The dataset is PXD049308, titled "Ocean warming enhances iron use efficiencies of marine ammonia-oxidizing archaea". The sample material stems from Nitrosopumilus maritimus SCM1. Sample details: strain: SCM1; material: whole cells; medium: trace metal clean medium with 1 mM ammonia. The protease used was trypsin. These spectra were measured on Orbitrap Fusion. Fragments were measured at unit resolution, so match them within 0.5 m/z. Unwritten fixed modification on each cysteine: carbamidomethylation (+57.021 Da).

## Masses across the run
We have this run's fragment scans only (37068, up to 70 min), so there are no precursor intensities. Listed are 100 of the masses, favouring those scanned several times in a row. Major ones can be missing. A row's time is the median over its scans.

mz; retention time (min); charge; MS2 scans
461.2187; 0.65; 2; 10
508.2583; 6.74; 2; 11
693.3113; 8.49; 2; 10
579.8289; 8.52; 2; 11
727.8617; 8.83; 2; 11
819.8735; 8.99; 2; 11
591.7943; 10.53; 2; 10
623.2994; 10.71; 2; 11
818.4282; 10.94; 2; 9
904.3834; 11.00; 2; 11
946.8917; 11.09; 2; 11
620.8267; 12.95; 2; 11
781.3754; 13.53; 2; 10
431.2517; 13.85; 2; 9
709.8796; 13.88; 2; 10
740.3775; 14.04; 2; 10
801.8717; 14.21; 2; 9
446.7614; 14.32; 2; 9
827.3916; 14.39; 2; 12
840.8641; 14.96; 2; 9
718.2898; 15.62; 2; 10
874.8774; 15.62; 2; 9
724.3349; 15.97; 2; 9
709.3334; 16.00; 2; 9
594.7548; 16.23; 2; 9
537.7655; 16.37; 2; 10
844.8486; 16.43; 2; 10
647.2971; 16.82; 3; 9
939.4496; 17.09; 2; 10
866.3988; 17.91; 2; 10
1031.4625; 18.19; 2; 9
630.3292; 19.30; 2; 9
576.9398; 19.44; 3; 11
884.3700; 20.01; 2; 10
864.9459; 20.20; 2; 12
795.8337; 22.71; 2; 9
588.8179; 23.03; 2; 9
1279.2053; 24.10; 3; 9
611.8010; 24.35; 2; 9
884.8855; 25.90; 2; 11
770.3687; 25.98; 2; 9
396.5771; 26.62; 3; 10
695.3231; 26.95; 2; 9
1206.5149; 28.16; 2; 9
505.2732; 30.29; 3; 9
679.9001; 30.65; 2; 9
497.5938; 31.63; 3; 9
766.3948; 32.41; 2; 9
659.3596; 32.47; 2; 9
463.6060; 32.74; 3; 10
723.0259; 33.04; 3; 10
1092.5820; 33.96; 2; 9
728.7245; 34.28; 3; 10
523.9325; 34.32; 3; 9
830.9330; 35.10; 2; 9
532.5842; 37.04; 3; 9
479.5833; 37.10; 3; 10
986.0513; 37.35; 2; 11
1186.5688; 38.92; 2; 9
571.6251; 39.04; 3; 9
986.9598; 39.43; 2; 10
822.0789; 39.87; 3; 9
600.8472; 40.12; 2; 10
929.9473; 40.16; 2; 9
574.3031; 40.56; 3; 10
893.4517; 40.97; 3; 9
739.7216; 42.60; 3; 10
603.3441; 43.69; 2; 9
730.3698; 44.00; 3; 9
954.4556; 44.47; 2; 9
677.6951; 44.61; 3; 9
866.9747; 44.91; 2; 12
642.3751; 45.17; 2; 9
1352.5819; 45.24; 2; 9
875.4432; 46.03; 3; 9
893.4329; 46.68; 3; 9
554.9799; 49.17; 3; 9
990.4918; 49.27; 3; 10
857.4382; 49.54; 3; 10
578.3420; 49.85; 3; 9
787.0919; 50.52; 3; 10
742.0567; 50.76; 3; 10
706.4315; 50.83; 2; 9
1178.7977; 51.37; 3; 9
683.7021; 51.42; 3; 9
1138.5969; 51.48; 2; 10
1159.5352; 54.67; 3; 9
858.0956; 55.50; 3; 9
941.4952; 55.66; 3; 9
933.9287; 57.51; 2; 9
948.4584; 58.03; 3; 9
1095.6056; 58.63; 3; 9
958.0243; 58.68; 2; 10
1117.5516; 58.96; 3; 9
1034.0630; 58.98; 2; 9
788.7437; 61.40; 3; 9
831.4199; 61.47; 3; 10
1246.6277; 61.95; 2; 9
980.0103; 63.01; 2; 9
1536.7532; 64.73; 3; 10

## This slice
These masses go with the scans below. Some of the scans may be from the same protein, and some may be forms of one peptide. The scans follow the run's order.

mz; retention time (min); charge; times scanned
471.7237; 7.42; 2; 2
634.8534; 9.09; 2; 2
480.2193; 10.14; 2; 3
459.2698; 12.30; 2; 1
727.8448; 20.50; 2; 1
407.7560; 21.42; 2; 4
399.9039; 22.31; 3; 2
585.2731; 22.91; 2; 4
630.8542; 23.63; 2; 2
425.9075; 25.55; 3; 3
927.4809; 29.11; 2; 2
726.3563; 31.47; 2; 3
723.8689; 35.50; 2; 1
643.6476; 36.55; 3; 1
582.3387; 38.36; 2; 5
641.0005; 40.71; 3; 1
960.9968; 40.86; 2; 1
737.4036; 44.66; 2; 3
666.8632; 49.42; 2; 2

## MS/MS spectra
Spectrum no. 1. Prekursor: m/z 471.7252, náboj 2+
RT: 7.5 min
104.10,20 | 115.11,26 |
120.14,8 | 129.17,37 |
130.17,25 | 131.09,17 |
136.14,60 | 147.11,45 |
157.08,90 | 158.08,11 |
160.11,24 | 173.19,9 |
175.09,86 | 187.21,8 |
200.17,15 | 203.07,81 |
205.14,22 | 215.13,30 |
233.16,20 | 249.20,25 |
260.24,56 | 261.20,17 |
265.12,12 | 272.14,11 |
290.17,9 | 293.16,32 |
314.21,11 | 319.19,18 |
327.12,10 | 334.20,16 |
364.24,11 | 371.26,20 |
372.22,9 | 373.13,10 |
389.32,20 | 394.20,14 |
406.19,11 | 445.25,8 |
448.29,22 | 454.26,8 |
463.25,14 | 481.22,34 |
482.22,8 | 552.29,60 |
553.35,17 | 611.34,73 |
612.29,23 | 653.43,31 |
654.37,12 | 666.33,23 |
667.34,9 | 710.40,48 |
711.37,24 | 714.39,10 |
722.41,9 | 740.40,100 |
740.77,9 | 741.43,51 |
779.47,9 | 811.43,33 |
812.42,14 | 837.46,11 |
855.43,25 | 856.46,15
Rank 1: SDSTYEIK (prob. 99%)
Protein: Aspartate carbamoyltransferase catalytic subunit (pyrB, A9A2Q5)
Annotation: 129.17 (y1-18), 136.14 (Y immonium), 147.11 (y1), 175.09 (a2), 203.07 (b2), 260.24 (y2), 272.14 (b3-18), 290.17 (b3), 373.13 (b4-18), 389.32 (y3), 552.29 (y4), 553.35 (y4 13C), 653.43 (y5), 654.37 (y5 13C), 722.41 (y6-18), 740.40 (y6), 837.46 (y7-18), 855.43 (y7), 856.46 (y7 13C)

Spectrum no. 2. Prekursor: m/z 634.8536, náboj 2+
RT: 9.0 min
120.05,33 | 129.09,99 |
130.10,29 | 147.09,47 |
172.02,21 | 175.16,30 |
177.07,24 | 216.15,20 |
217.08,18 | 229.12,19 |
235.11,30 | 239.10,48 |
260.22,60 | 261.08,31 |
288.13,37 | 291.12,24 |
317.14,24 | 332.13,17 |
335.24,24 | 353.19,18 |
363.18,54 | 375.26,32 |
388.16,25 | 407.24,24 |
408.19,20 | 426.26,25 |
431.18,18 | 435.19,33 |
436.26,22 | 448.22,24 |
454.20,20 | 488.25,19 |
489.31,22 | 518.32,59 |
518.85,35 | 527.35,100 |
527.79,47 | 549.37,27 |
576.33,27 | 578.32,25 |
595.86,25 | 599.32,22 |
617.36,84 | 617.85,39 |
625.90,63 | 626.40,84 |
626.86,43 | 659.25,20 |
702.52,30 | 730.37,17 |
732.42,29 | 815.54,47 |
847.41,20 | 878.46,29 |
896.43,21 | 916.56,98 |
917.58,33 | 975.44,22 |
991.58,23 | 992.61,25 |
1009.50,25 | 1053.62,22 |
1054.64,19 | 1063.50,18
Rank 1: NTHTINNTIIK (prob. 99%)
Protein: NAD-dependent epimerase/dehydratase (Nmar_0121, A9A160)
Annotation: 129.09 (y1-18), 147.09 (y1), 216.15 (b2), 260.22 (y2), 335.24 (b3-18), 353.19 (b3), 426.26 (a4), 454.20 (b4), 527.35 (y9(2+)), 549.37 (b5-18), 625.90 (parent-18(2+)), 702.52 (y6), 815.54 (y7), 878.46 (b8-18), 896.43 (b8), 916.56 (y8), 917.58 (y8 13C), 991.58 (b9-18), 1009.50 (b9), 1053.62 (y9)

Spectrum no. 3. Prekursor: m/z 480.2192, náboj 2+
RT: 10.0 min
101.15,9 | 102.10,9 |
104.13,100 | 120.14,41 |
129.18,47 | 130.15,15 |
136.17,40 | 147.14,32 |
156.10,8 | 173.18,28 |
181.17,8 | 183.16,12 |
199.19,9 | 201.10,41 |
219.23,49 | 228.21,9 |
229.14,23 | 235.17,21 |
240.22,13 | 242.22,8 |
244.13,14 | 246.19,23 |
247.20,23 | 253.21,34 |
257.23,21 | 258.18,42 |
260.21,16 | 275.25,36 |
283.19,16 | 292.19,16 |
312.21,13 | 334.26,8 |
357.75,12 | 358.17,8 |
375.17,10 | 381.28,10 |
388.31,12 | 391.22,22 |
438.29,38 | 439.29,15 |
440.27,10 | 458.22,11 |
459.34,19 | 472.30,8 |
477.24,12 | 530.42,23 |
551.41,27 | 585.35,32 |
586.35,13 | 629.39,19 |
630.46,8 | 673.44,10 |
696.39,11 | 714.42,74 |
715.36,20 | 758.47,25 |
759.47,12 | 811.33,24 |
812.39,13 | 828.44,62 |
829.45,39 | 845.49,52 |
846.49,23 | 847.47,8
Rank 1: MNEFYQK (prob. 99%)
Protein: Aspartate carbamoyltransferase catalytic subunit (pyrB, A9A2Q5)
Annotation: 120.14 (F immonium), 129.18 (y1-18), 136.17 (Y immonium), 147.14 (y1), 228.21 (b2-18), 229.14 (b2-17), 246.19 (b2), 257.23 (y2-18), 258.18 (y2-17), 275.25 (y2), 357.75 (y5(2+)), 358.17 (b3-17), 375.17 (b3), 438.29 (y3), 439.29 (y3 13C), 585.35 (y4), 586.35 (y4 13C), 696.39 (y5-18), 714.42 (y5), 715.36 (y5 13C), 828.44 (y6), 829.45 (y6 13C)

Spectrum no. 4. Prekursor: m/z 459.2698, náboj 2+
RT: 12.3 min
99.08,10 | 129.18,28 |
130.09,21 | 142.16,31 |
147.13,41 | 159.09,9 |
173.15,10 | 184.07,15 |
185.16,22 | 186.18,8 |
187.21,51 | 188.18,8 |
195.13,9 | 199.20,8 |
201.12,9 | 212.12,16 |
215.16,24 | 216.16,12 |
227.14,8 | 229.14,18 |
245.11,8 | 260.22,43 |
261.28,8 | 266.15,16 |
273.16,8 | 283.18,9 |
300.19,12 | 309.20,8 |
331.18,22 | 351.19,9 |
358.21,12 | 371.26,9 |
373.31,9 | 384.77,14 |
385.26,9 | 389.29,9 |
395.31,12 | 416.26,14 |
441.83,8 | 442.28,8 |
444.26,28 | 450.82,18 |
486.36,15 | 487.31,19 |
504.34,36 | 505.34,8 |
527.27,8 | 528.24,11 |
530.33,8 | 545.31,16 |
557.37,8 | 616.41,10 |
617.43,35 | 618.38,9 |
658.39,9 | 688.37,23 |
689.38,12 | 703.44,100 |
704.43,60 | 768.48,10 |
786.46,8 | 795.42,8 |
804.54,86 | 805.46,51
Rank 1: ITSENLIK (prob. 99%)
Protein: NAD-dependent epimerase/dehydratase (Nmar_0121, A9A160)
Annotation: 147.13 (y1), 187.21 (a2), 215.16 (b2), 260.22 (y2), 373.31 (y3), 487.31 (y4), 527.27 (b5-18), 528.24 (b5-17), 545.31 (b5), 616.41 (y5), 658.39 (b6), 703.44 (y6), 704.43 (y6 13C), 786.46 (y7-18), 804.54 (y7), 805.46 (y7 13C)

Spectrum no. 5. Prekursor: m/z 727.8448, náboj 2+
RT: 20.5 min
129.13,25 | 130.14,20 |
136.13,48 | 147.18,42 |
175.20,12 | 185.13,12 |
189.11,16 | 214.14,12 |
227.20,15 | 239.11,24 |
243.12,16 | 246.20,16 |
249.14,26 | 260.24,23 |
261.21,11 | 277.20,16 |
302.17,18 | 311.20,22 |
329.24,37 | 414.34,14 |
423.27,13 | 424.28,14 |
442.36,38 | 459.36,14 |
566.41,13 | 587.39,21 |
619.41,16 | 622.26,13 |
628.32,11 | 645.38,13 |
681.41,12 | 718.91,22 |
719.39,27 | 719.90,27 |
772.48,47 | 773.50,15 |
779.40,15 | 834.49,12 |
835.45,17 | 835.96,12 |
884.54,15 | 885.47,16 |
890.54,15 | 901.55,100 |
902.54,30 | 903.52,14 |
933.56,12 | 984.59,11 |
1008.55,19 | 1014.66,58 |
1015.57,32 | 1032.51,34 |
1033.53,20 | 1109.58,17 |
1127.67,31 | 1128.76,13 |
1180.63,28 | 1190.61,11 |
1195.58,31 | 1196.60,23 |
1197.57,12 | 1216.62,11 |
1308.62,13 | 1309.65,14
Rank 1: ERFPDEEEYLK (prob. 99%)
Protein: Aspartate carbamoyltransferase catalytic subunit (pyrB, A9A2Q5)
Annotation: 129.13 (y1-18), 136.13 (Y immonium), 147.18 (y1), 260.24 (y2), 423.27 (y3), 628.32 (b5-17), 645.38 (b5), 681.41 (y5), 718.91 (parent-18(2+)), 885.47 (b7-18), 1032.51 (b8), 1033.53 (b8 13C), 1195.58 (b9), 1196.60 (b9 13C), 1308.62 (b10)

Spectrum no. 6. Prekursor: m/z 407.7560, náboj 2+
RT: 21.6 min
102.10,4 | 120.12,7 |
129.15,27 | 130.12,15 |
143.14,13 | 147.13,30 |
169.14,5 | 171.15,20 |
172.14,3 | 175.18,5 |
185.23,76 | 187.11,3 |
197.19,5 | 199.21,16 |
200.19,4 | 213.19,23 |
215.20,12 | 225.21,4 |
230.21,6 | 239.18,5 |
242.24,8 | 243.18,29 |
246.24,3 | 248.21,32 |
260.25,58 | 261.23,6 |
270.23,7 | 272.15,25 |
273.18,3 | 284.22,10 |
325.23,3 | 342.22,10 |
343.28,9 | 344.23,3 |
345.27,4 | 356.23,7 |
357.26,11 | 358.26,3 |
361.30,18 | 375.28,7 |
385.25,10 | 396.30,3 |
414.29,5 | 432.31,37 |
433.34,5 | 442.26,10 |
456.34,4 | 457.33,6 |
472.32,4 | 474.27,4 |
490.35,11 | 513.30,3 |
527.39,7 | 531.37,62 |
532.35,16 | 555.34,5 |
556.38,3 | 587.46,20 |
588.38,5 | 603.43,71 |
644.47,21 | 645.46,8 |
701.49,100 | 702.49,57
Rank 1: IGIVGDLK (prob. 99%)
Protein: Aspartate carbamoyltransferase catalytic subunit (pyrB, A9A2Q5)
Annotation: 129.15 (y1-18), 143.14 (a2), 147.13 (y1), 171.15 (b2), 242.24 (y2-18), 243.18 (y2-17), 260.25 (y2), 284.22 (b3), 357.26 (y3-18), 375.28 (y3), 414.29 (y4-18), 432.31 (y4), 433.34 (y4 13C), 513.30 (y5-18), 527.39 (a6), 531.37 (y5), 532.35 (y5 13C), 555.34 (b6), 644.47 (y6), 645.46 (y6 13C), 701.49 (y7), 702.49 (y7 13C)

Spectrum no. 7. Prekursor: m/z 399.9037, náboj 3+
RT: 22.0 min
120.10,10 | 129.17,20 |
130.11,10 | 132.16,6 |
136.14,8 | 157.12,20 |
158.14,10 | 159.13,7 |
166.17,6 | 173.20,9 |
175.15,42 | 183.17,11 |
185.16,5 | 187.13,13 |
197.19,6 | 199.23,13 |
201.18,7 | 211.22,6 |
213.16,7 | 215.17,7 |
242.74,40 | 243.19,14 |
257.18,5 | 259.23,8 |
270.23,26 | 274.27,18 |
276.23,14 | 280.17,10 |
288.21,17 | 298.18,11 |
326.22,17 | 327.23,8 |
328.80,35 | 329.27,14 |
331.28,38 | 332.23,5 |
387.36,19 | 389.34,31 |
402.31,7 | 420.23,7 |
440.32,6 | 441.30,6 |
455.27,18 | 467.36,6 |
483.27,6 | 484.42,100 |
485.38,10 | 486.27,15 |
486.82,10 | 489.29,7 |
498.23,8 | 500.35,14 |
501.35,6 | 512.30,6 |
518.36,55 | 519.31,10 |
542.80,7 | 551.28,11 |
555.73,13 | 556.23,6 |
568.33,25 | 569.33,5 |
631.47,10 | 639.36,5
Rank 1: IISLDPIDRR (prob. 90%)
Protein: Aspartate carbamoyltransferase catalytic subunit (pyrB, A9A2Q5)
Annotation: 175.15 (y1), 199.23 (a2), 328.80 (y5(2+)), 331.28 (y2), 486.27 (y8(2+)), 512.30 (b9(2+)), 542.80 (y9(2+)), 639.36 (b6)

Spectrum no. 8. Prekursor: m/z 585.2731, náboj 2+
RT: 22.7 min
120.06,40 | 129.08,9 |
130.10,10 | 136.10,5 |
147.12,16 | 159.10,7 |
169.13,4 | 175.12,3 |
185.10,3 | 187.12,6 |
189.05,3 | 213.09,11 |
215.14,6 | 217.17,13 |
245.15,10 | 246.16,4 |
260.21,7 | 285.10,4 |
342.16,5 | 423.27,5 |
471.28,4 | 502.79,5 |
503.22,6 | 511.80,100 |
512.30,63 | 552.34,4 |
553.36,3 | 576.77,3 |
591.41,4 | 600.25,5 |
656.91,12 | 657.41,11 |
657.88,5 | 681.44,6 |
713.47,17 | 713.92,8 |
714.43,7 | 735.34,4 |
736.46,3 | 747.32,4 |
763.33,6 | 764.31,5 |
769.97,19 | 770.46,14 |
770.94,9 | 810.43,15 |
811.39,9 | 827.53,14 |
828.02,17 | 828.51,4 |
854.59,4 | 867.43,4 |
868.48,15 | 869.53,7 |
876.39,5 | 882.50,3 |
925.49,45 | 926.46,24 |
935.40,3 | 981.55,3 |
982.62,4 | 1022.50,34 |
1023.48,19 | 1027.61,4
Compared with scan 5, the neutral mass is about 285.14 Da lighter. Shared peaks include that scan's y1, y2, y3 and y5. Shifted by that mass: that scan's b8 to 747.32 (b6 here), b10 to 1023.48 (b8 here).
Rank 1: FPDEEEYLK (prob. 99%)
Protein: Aspartate carbamoyltransferase catalytic subunit (pyrB, A9A2Q5)
Annotation: 129.08 (y1-18), 130.10 (y1-17), 136.10 (Y immonium), 147.12 (y1), 217.17 (a2), 245.15 (b2), 260.21 (y2), 342.16 (b3-18), 423.27 (y3), 471.28 (b4-18), 511.80 (y8(2+)), 552.34 (y4), 600.25 (b5-18), 681.44 (y5), 747.32 (b6), 810.43 (y6), 811.39 (y6 13C), 925.49 (y7), 926.46 (y7 13C), 1022.50 (y8), 1023.48 (b8)

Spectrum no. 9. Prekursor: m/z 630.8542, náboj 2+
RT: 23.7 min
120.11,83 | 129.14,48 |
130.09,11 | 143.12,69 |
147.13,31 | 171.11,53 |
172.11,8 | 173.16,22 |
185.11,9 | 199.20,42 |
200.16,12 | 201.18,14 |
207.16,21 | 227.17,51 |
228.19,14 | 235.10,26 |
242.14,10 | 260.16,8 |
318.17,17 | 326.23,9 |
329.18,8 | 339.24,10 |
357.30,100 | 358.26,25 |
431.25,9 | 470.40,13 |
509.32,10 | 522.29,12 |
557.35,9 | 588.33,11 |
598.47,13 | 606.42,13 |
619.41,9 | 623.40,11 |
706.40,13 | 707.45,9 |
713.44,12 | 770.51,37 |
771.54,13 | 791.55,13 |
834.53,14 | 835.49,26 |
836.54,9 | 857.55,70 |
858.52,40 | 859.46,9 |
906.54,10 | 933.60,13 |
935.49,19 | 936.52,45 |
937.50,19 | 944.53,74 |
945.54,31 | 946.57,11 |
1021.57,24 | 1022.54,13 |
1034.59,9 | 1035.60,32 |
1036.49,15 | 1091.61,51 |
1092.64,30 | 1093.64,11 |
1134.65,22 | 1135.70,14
Rank 1: ILVTGASGMLGNK (prob. 90%)
Protein: NAD-dependent epimerase/dehydratase (Nmar_0121, A9A160)
Annotation: 129.14 (y1-18), 147.13 (y1), 199.20 (a2), 227.17 (b2), 318.17 (y3), 326.23 (b3), 431.25 (y4), 619.41 (y6), 706.40 (y7), 834.53 (y9), 935.49 (y10), 1034.59 (y11)

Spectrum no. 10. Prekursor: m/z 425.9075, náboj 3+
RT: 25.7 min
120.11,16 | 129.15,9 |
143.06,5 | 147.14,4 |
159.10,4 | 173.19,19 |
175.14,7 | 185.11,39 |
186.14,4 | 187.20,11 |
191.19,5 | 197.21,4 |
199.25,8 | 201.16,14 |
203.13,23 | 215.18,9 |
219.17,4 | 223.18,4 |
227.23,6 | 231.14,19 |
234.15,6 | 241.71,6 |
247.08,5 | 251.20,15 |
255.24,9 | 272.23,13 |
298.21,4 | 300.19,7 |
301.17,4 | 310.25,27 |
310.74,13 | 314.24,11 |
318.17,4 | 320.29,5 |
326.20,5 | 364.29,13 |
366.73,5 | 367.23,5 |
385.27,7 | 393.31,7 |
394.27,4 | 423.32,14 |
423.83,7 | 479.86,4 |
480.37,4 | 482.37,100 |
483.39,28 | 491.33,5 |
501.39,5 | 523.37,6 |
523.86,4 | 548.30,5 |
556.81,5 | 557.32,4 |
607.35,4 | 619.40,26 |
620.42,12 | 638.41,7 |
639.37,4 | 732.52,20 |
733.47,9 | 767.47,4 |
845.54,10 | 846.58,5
Rank 1: DDSIILHPLPR (prob. 99%)
Protein: Aspartate carbamoyltransferase catalytic subunit (pyrB, A9A2Q5)
Annotation: 175.14 (y1), 203.13 (a2), 231.14 (b2), 241.71 (y4(2+)), 255.24 (y2-17), 272.23 (y2), 300.19 (b3-18), 310.25 (y5(2+)), 318.17 (b3), 366.73 (y6(2+)), 385.27 (y3), 423.32 (y7(2+)), 479.86 (y8(2+)), 482.37 (y4), 483.39 (y4 13C), 523.37 (y9(2+)), 619.40 (y5), 620.42 (y5 13C), 732.52 (y6), 733.47 (y6 13C), 845.54 (y7), 846.58 (y7 13C)

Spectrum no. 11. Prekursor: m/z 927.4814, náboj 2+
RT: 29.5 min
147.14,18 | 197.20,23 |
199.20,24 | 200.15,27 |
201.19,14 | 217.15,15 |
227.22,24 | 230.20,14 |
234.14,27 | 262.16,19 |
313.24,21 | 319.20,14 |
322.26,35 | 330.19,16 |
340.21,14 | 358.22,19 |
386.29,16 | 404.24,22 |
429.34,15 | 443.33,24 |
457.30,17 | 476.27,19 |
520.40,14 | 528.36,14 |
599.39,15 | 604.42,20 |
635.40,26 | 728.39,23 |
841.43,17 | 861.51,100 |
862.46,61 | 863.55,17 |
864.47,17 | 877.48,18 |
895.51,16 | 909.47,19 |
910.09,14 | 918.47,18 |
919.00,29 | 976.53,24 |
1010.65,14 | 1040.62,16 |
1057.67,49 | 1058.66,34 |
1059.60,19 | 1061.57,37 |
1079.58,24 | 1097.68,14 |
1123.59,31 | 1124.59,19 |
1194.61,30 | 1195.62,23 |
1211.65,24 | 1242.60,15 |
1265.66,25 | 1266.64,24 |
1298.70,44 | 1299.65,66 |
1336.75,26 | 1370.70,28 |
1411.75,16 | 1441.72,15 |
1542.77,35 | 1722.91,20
Rank 1: IISELSNSDYQSLGISK (prob. 99%)
Protein: NAD-dependent epimerase/dehydratase (Nmar_0121, A9A160)
Annotation: 147.14 (y1), 199.20 (a2), 217.15 (y2-17), 227.22 (b2), 234.14 (y2), 330.19 (y3-17), 386.29 (y4-18), 404.24 (y4), 443.33 (b4), 528.36 (a5), 604.42 (y6), 895.51 (y8), 918.47 (parent-18(2+)), 1010.65 (y9), 1079.58 (y10-18), 1097.68 (y10), 1194.61 (y11-17), 1195.62 (y11-17 13C), 1211.65 (y11), 1298.70 (y12), 1411.75 (y13), 1722.91 (y16-18)

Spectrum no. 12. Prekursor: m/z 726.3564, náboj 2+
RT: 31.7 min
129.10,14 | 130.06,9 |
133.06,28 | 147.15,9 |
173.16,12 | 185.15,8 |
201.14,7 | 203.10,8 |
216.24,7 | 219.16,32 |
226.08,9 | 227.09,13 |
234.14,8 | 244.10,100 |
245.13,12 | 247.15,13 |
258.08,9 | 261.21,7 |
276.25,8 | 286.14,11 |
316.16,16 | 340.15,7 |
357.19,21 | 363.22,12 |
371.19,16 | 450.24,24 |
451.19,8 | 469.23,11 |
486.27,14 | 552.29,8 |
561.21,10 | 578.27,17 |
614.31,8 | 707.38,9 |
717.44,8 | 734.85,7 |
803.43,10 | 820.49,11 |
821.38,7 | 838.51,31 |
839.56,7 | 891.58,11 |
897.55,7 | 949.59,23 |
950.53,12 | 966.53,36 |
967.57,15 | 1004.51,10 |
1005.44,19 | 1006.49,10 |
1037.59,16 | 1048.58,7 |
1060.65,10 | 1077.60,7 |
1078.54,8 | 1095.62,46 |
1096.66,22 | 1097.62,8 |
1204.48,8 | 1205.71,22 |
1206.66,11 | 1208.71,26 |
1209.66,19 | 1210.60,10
Rank 1: DQLEQIFQSTDK (prob. 99%)
Protein: Aspartate carbamoyltransferase catalytic subunit (pyrB, A9A2Q5)
Annotation: 129.10 (y1-18), 147.15 (y1), 216.24 (a2), 226.08 (b2-18), 227.09 (b2-17), 244.10 (b2), 340.15 (b3-17), 357.19 (b3), 363.22 (y3), 450.24 (y4), 451.19 (y4 13C), 469.23 (b4-17), 486.27 (b4), 578.27 (y5), 614.31 (b5), 707.38 (y6-18), 717.44 (parent-18(2+)), 820.49 (y7-18), 838.51 (y7), 839.56 (y7 13C), 966.53 (y8), 967.57 (y8 13C), 1077.60 (y9-18), 1078.54 (y9-17), 1095.62 (y9), 1096.66 (y9 13C), 1208.71 (y10), 1209.66 (y10 13C)

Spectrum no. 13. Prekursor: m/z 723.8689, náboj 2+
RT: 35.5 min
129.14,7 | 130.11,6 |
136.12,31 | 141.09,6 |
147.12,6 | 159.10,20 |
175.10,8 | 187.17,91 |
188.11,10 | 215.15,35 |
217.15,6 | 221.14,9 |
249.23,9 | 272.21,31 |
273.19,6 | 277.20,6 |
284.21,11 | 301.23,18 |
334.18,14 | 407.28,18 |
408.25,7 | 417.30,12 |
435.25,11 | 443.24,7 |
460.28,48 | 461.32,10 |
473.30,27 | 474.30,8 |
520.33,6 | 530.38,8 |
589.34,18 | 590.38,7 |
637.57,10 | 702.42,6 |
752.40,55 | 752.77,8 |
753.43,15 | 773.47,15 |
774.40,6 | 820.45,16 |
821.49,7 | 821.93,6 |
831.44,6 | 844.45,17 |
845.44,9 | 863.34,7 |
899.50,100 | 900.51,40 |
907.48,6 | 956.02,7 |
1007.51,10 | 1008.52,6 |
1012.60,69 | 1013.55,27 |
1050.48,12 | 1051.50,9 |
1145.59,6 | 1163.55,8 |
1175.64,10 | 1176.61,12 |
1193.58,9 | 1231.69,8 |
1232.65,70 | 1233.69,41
Rank 1: TLGYLFYEPSTR (prob. 99%)
Protein: Aspartate carbamoyltransferase catalytic subunit (pyrB, A9A2Q5)
Annotation: 136.12 (Y immonium), 175.10 (y1), 187.17 (a2), 215.15 (b2), 272.21 (b3), 407.28 (a4), 417.30 (b4-18), 435.25 (b4), 443.24 (y4-17), 460.28 (y4), 461.32 (y4 13C), 520.33 (a5), 530.38 (b5-18), 589.34 (y5), 590.38 (y5 13C), 752.40 (y6), 899.50 (y7), 900.51 (y7 13C), 1012.60 (y8), 1013.55 (y8 13C), 1175.64 (y9), 1232.65 (y10), 1233.69 (y10 13C)

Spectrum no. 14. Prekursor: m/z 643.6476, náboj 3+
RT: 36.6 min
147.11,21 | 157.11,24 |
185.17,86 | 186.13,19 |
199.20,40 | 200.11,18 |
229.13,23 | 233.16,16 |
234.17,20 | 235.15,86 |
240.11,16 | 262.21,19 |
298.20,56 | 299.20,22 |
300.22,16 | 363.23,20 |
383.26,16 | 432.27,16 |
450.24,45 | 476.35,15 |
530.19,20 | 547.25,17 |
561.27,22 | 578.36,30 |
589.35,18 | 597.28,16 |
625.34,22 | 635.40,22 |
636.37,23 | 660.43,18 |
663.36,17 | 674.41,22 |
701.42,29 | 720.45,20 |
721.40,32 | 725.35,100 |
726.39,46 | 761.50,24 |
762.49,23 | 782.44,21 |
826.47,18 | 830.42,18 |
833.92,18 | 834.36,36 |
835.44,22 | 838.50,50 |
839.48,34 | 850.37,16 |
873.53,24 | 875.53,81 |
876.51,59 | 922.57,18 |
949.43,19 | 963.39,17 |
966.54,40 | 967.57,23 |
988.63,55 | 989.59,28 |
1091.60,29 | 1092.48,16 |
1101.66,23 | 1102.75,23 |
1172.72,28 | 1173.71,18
Compared with scan 12, this peptide measures about 477.22 Da heavier. Shared peaks include scan 12's y1, y3, y4, y5, y7 and y8. Shifted by that mass: scan 12's b2 to 721.40 (b6 here), b4 to 963.39 (b8 here), b5 to 1091.60 (b9 here).
Rank 1: DFSKDQLEQIFQSTDK (prob. 99%)
Protein: Aspartate carbamoyltransferase catalytic subunit (pyrB, A9A2Q5)
Annotation: 147.11 (y1), 235.15 (a2), 262.21 (y2), 363.23 (y3), 432.27 (y4-18), 450.24 (y4), 561.27 (y5-17), 578.36 (y5), 721.40 (b6), 725.35 (y6), 833.92 (y14(2+)), 838.50 (y7), 839.48 (y7 13C), 963.39 (b8), 966.54 (y8), 967.57 (y8 13C), 1091.60 (b9), 1092.48 (b9 13C)

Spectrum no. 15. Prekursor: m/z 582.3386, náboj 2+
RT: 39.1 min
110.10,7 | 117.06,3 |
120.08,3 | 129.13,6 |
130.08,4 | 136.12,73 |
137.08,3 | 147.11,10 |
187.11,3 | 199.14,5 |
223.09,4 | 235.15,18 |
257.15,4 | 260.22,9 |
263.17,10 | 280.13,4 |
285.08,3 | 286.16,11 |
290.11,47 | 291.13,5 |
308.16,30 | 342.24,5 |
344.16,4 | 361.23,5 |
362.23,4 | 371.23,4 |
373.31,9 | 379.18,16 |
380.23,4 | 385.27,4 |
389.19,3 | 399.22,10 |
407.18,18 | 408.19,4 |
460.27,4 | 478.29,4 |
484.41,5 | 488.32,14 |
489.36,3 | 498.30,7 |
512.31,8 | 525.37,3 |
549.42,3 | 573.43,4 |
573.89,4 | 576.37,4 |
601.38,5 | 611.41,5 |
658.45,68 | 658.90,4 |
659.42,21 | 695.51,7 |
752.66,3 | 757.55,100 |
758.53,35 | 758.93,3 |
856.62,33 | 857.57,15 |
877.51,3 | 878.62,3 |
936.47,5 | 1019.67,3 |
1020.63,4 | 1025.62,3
Rank 1: GSYVVGLDLLK (prob. 99%)
Protein: Aspartate carbamoyltransferase catalytic subunit (pyrB, A9A2Q5)
Annotation: 117.06 (a2), 129.13 (y1-18), 136.12 (Y immonium), 147.11 (y1), 260.22 (y2), 280.13 (a3), 290.11 (b3-18), 308.16 (b3), 373.31 (y3), 379.18 (a4), 389.19 (b4-18), 407.18 (b4), 408.19 (b4 13C), 478.29 (a5), 488.32 (y4), 489.36 (y4 13C), 573.43 (parent-18(2+)), 601.38 (y5), 658.45 (y6), 757.55 (y7), 758.53 (y7 13C), 856.62 (y8), 857.57 (y8 13C), 1019.67 (y9)

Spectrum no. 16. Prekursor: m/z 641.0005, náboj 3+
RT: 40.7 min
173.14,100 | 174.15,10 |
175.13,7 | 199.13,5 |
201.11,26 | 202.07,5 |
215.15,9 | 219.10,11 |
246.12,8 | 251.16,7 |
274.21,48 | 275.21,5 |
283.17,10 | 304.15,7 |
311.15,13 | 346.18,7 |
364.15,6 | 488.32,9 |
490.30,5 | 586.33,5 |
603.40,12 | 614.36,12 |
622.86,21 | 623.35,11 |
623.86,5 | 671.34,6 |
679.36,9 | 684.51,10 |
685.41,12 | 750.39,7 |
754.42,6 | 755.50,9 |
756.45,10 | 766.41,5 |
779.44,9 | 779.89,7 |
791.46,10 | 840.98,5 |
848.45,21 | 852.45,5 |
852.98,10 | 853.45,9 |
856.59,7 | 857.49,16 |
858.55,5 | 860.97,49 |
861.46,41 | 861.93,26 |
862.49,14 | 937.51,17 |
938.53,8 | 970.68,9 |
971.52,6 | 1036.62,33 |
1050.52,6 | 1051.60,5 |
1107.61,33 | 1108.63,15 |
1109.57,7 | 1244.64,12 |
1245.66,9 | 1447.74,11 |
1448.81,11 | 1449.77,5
Rank 1: TVYSLLHGLGNYDVDVR (prob. 99%)
Protein: Aspartate carbamoyltransferase catalytic subunit (pyrB, A9A2Q5)
Annotation: 173.14 (a2), 201.11 (b2), 274.21 (y2), 346.18 (b3-18), 364.15 (b3), 488.32 (y4), 586.33 (y5-17), 603.40 (y5), 622.86 (y11(2+)), 679.36 (y12(2+)), 766.41 (y6), 779.44 (y14(2+)), 853.45 (b8-18), 860.97 (y15(2+)), 937.51 (y8), 938.53 (y8 13C), 1050.52 (y9), 1051.60 (y9 13C), 1107.61 (y10), 1108.63 (y10 13C), 1244.64 (y11), 1245.66 (y11 13C)

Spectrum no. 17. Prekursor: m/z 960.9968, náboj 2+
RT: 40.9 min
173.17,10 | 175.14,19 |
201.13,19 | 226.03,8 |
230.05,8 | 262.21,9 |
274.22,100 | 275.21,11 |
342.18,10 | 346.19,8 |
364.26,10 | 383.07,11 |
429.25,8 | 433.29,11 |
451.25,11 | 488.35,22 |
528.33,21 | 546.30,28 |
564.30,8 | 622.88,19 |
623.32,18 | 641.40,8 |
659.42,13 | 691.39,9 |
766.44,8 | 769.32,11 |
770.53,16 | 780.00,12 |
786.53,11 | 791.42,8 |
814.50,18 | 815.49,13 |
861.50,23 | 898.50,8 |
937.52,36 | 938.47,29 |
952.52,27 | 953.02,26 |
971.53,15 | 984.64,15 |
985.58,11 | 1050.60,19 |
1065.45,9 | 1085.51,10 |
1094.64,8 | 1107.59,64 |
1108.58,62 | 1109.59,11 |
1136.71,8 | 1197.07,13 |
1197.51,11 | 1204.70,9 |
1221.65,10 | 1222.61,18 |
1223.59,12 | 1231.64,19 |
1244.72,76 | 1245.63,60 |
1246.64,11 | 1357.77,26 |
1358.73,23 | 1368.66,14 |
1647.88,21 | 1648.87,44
The same neutral mass as scan 16, at another charge and at about the same time. The peaks in common include scan 16's y2, y4, y6, y8, y9, y10, y11 and y11(2+).
Rank 1: TVYSLLHGLGNYDVDVR (prob. 99%)
Protein: Aspartate carbamoyltransferase catalytic subunit (pyrB, A9A2Q5)
Annotation: 173.17 (a2), 175.14 (y1), 201.13 (b2), 274.22 (y2), 346.19 (b3-18), 364.26 (b3), 433.29 (b4-18), 451.25 (b4), 488.35 (y4), 546.30 (b5-18), 564.30 (b5), 622.88 (y11(2+)), 659.42 (b6-18), 766.44 (y6), 786.53 (a7), 814.50 (b7), 937.52 (y8), 984.64 (b9), 985.58 (b9 13C), 1050.60 (y9), 1107.59 (y10), 1244.72 (y11), 1245.63 (y11 13C), 1357.77 (y12), 1358.73 (y12 13C), 1647.88 (b15)

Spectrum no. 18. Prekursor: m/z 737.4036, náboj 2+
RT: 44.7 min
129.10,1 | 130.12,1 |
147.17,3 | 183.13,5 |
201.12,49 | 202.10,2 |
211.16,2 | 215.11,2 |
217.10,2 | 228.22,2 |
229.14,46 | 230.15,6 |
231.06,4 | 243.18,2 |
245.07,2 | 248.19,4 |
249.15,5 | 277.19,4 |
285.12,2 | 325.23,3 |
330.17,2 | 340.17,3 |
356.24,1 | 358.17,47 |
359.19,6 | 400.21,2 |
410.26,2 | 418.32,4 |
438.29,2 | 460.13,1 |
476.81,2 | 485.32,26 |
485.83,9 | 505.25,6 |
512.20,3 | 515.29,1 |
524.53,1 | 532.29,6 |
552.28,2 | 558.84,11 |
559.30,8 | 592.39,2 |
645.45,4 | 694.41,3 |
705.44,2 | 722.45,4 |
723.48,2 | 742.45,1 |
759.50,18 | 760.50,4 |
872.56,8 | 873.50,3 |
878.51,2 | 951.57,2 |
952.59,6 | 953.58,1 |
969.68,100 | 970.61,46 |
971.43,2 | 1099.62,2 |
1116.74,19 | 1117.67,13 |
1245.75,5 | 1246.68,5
Rank 1: DLEFPINLNGITK (prob. 99%)
Protein: NAD-dependent epimerase/dehydratase (Nmar_0121, A9A160)
Annotation: 147.17 (y1), 201.12 (a2), 211.16 (b2-18), 229.14 (b2), 248.19 (y2), 330.17 (a3), 340.17 (b3-18), 358.17 (b3), 359.19 (b3 13C), 418.32 (y4), 485.32 (y9(2+)), 505.25 (b4), 532.29 (y5), 558.84 (y10(2+)), 645.45 (y6), 759.50 (y7), 760.50 (y7 13C), 872.56 (y8), 873.50 (y8 13C), 951.57 (y9-18), 952.59 (y9-17), 953.58 (y9-17 13C), 969.68 (y9), 970.61 (y9 13C), 1116.74 (y10), 1117.67 (y10 13C), 1245.75 (y11), 1246.68 (y11 13C)

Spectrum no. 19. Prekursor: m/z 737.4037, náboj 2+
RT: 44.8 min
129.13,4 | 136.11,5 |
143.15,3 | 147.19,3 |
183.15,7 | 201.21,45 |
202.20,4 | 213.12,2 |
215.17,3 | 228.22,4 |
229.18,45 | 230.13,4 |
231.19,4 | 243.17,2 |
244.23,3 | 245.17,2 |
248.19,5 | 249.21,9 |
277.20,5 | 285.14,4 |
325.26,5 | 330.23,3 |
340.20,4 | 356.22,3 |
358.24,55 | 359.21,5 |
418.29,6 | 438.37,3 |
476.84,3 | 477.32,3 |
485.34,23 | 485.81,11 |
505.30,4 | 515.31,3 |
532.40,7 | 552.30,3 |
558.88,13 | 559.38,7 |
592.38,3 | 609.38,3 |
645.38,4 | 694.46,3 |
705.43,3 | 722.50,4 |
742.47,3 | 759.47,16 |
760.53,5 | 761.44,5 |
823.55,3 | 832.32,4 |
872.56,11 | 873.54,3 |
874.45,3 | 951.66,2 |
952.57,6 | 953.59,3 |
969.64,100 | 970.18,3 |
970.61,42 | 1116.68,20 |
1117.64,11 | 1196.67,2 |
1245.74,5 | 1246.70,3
The same precursor as scan 18 and at about the same time. Recurring here: that scan's y6, y7, y8, y9, y9(2+), y10, y10(2+) and y11.
Rank 1: DLEFPINLNGITK (prob. 99%)
Protein: NAD-dependent epimerase/dehydratase (Nmar_0121, A9A160)
Annotation: 129.13 (y1-18), 147.19 (y1), 201.21 (a2), 229.18 (b2), 231.19 (y2-17), 248.19 (y2), 330.23 (a3), 340.20 (b3-18), 358.24 (b3), 359.21 (b3 13C), 418.29 (y4), 477.32 (a4), 485.34 (y9(2+)), 505.30 (b4), 515.31 (y5-17), 532.40 (y5), 558.88 (y10(2+)), 645.38 (y6), 742.47 (y7-17), 759.47 (y7), 760.53 (y7 13C), 872.56 (y8), 873.54 (y8 13C), 951.66 (y9-18), 952.57 (y9-17), 953.59 (y9-17 13C), 969.64 (y9), 1116.68 (y10), 1117.64 (y10 13C), 1245.74 (y11), 1246.70 (y11 13C)

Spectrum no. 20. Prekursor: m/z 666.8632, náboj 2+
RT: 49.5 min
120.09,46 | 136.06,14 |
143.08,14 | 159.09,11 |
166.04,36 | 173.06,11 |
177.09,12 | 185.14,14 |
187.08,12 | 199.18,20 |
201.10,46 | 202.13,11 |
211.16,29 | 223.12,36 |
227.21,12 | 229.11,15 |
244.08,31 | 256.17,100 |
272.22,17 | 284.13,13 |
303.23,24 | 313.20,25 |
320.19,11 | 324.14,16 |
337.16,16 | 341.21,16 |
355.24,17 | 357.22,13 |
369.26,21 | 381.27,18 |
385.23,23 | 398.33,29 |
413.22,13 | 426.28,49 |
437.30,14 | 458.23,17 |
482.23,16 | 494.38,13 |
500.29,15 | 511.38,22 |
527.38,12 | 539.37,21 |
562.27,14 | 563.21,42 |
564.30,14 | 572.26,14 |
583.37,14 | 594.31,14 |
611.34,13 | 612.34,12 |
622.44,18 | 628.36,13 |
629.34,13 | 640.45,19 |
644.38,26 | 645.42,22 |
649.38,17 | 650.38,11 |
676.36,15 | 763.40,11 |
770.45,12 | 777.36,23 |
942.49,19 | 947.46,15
Rank 1: AALLGLTLNENGF (prob. 99%)
Protein: Aspartate carbamoyltransferase catalytic subunit (pyrB, A9A2Q5)
Annotation: 120.09 (F immonium), 143.08 (b2), 166.04 (y1), 223.12 (y2), 256.17 (b3), 337.16 (y3), 341.21 (a4), 369.26 (b4), 398.33 (a5), 426.28 (b5), 539.37 (b6), 562.27 (y5-18), 563.21 (y5-17), 564.30 (y5-17 13C), 622.44 (b7-18), 640.45 (b7), 777.36 (y7-17), 947.46 (y9-17)

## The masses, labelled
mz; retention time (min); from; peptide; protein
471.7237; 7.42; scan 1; SDSTYEIK; pyrB
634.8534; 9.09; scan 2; NTHTINNTIIK; NAD-dependent epimerase/dehydratase (A9A160)
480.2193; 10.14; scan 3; MNEFYQK; pyrB
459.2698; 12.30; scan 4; ITSENLIK; NAD-dependent epimerase/dehydratase (A9A160)
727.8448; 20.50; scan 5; ERFPDEEEYLK; pyrB
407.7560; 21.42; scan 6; IGIVGDLK; pyrB
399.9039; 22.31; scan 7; IISLDPIDRR; pyrB
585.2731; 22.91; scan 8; FPDEEEYLK; pyrB
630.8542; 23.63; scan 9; ILVTGASGMLGNK; NAD-dependent epimerase/dehydratase (A9A160)
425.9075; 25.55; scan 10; DDSIILHPLPR; pyrB
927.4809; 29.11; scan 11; IISELSNSDYQSLGISK; NAD-dependent epimerase/dehydratase (A9A160)
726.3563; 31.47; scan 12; DQLEQIFQSTDK; pyrB
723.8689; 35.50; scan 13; TLGYLFYEPSTR; pyrB
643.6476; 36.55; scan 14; DFSKDQLEQIFQSTDK; pyrB
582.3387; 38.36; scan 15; GSYVVGLDLLK; pyrB
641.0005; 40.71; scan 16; TVYSLLHGLGNYDVDVR; pyrB
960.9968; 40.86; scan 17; TVYSLLHGLGNYDVDVR; pyrB
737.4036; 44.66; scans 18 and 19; DLEFPINLNGITK; NAD-dependent epimerase/dehydratase (A9A160)
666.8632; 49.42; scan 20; AALLGLTLNENGF; pyrB

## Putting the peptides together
- Scans 1, 3, 5, 6, 7, 8, 10, 12, 13, 14, 15, 16, 17 and 20: 13 peptides of Aspartate carbamoyltransferase catalytic subunit (pyrB, A9A2Q5). These scans cover residues 1-7, 14-39, 46-57, 158-165, 169-185, 196-203, 232-242, 245-255, 259-269 and 297-309 of its 309 residues.
- Scans 2, 4, 9, 11, 18 and 19: 5 peptides of NAD-dependent epimerase/dehydratase (Nmar_0121, A9A160). These scans cover residues 7-36, 38-48 and 131-151 of its 295 residues.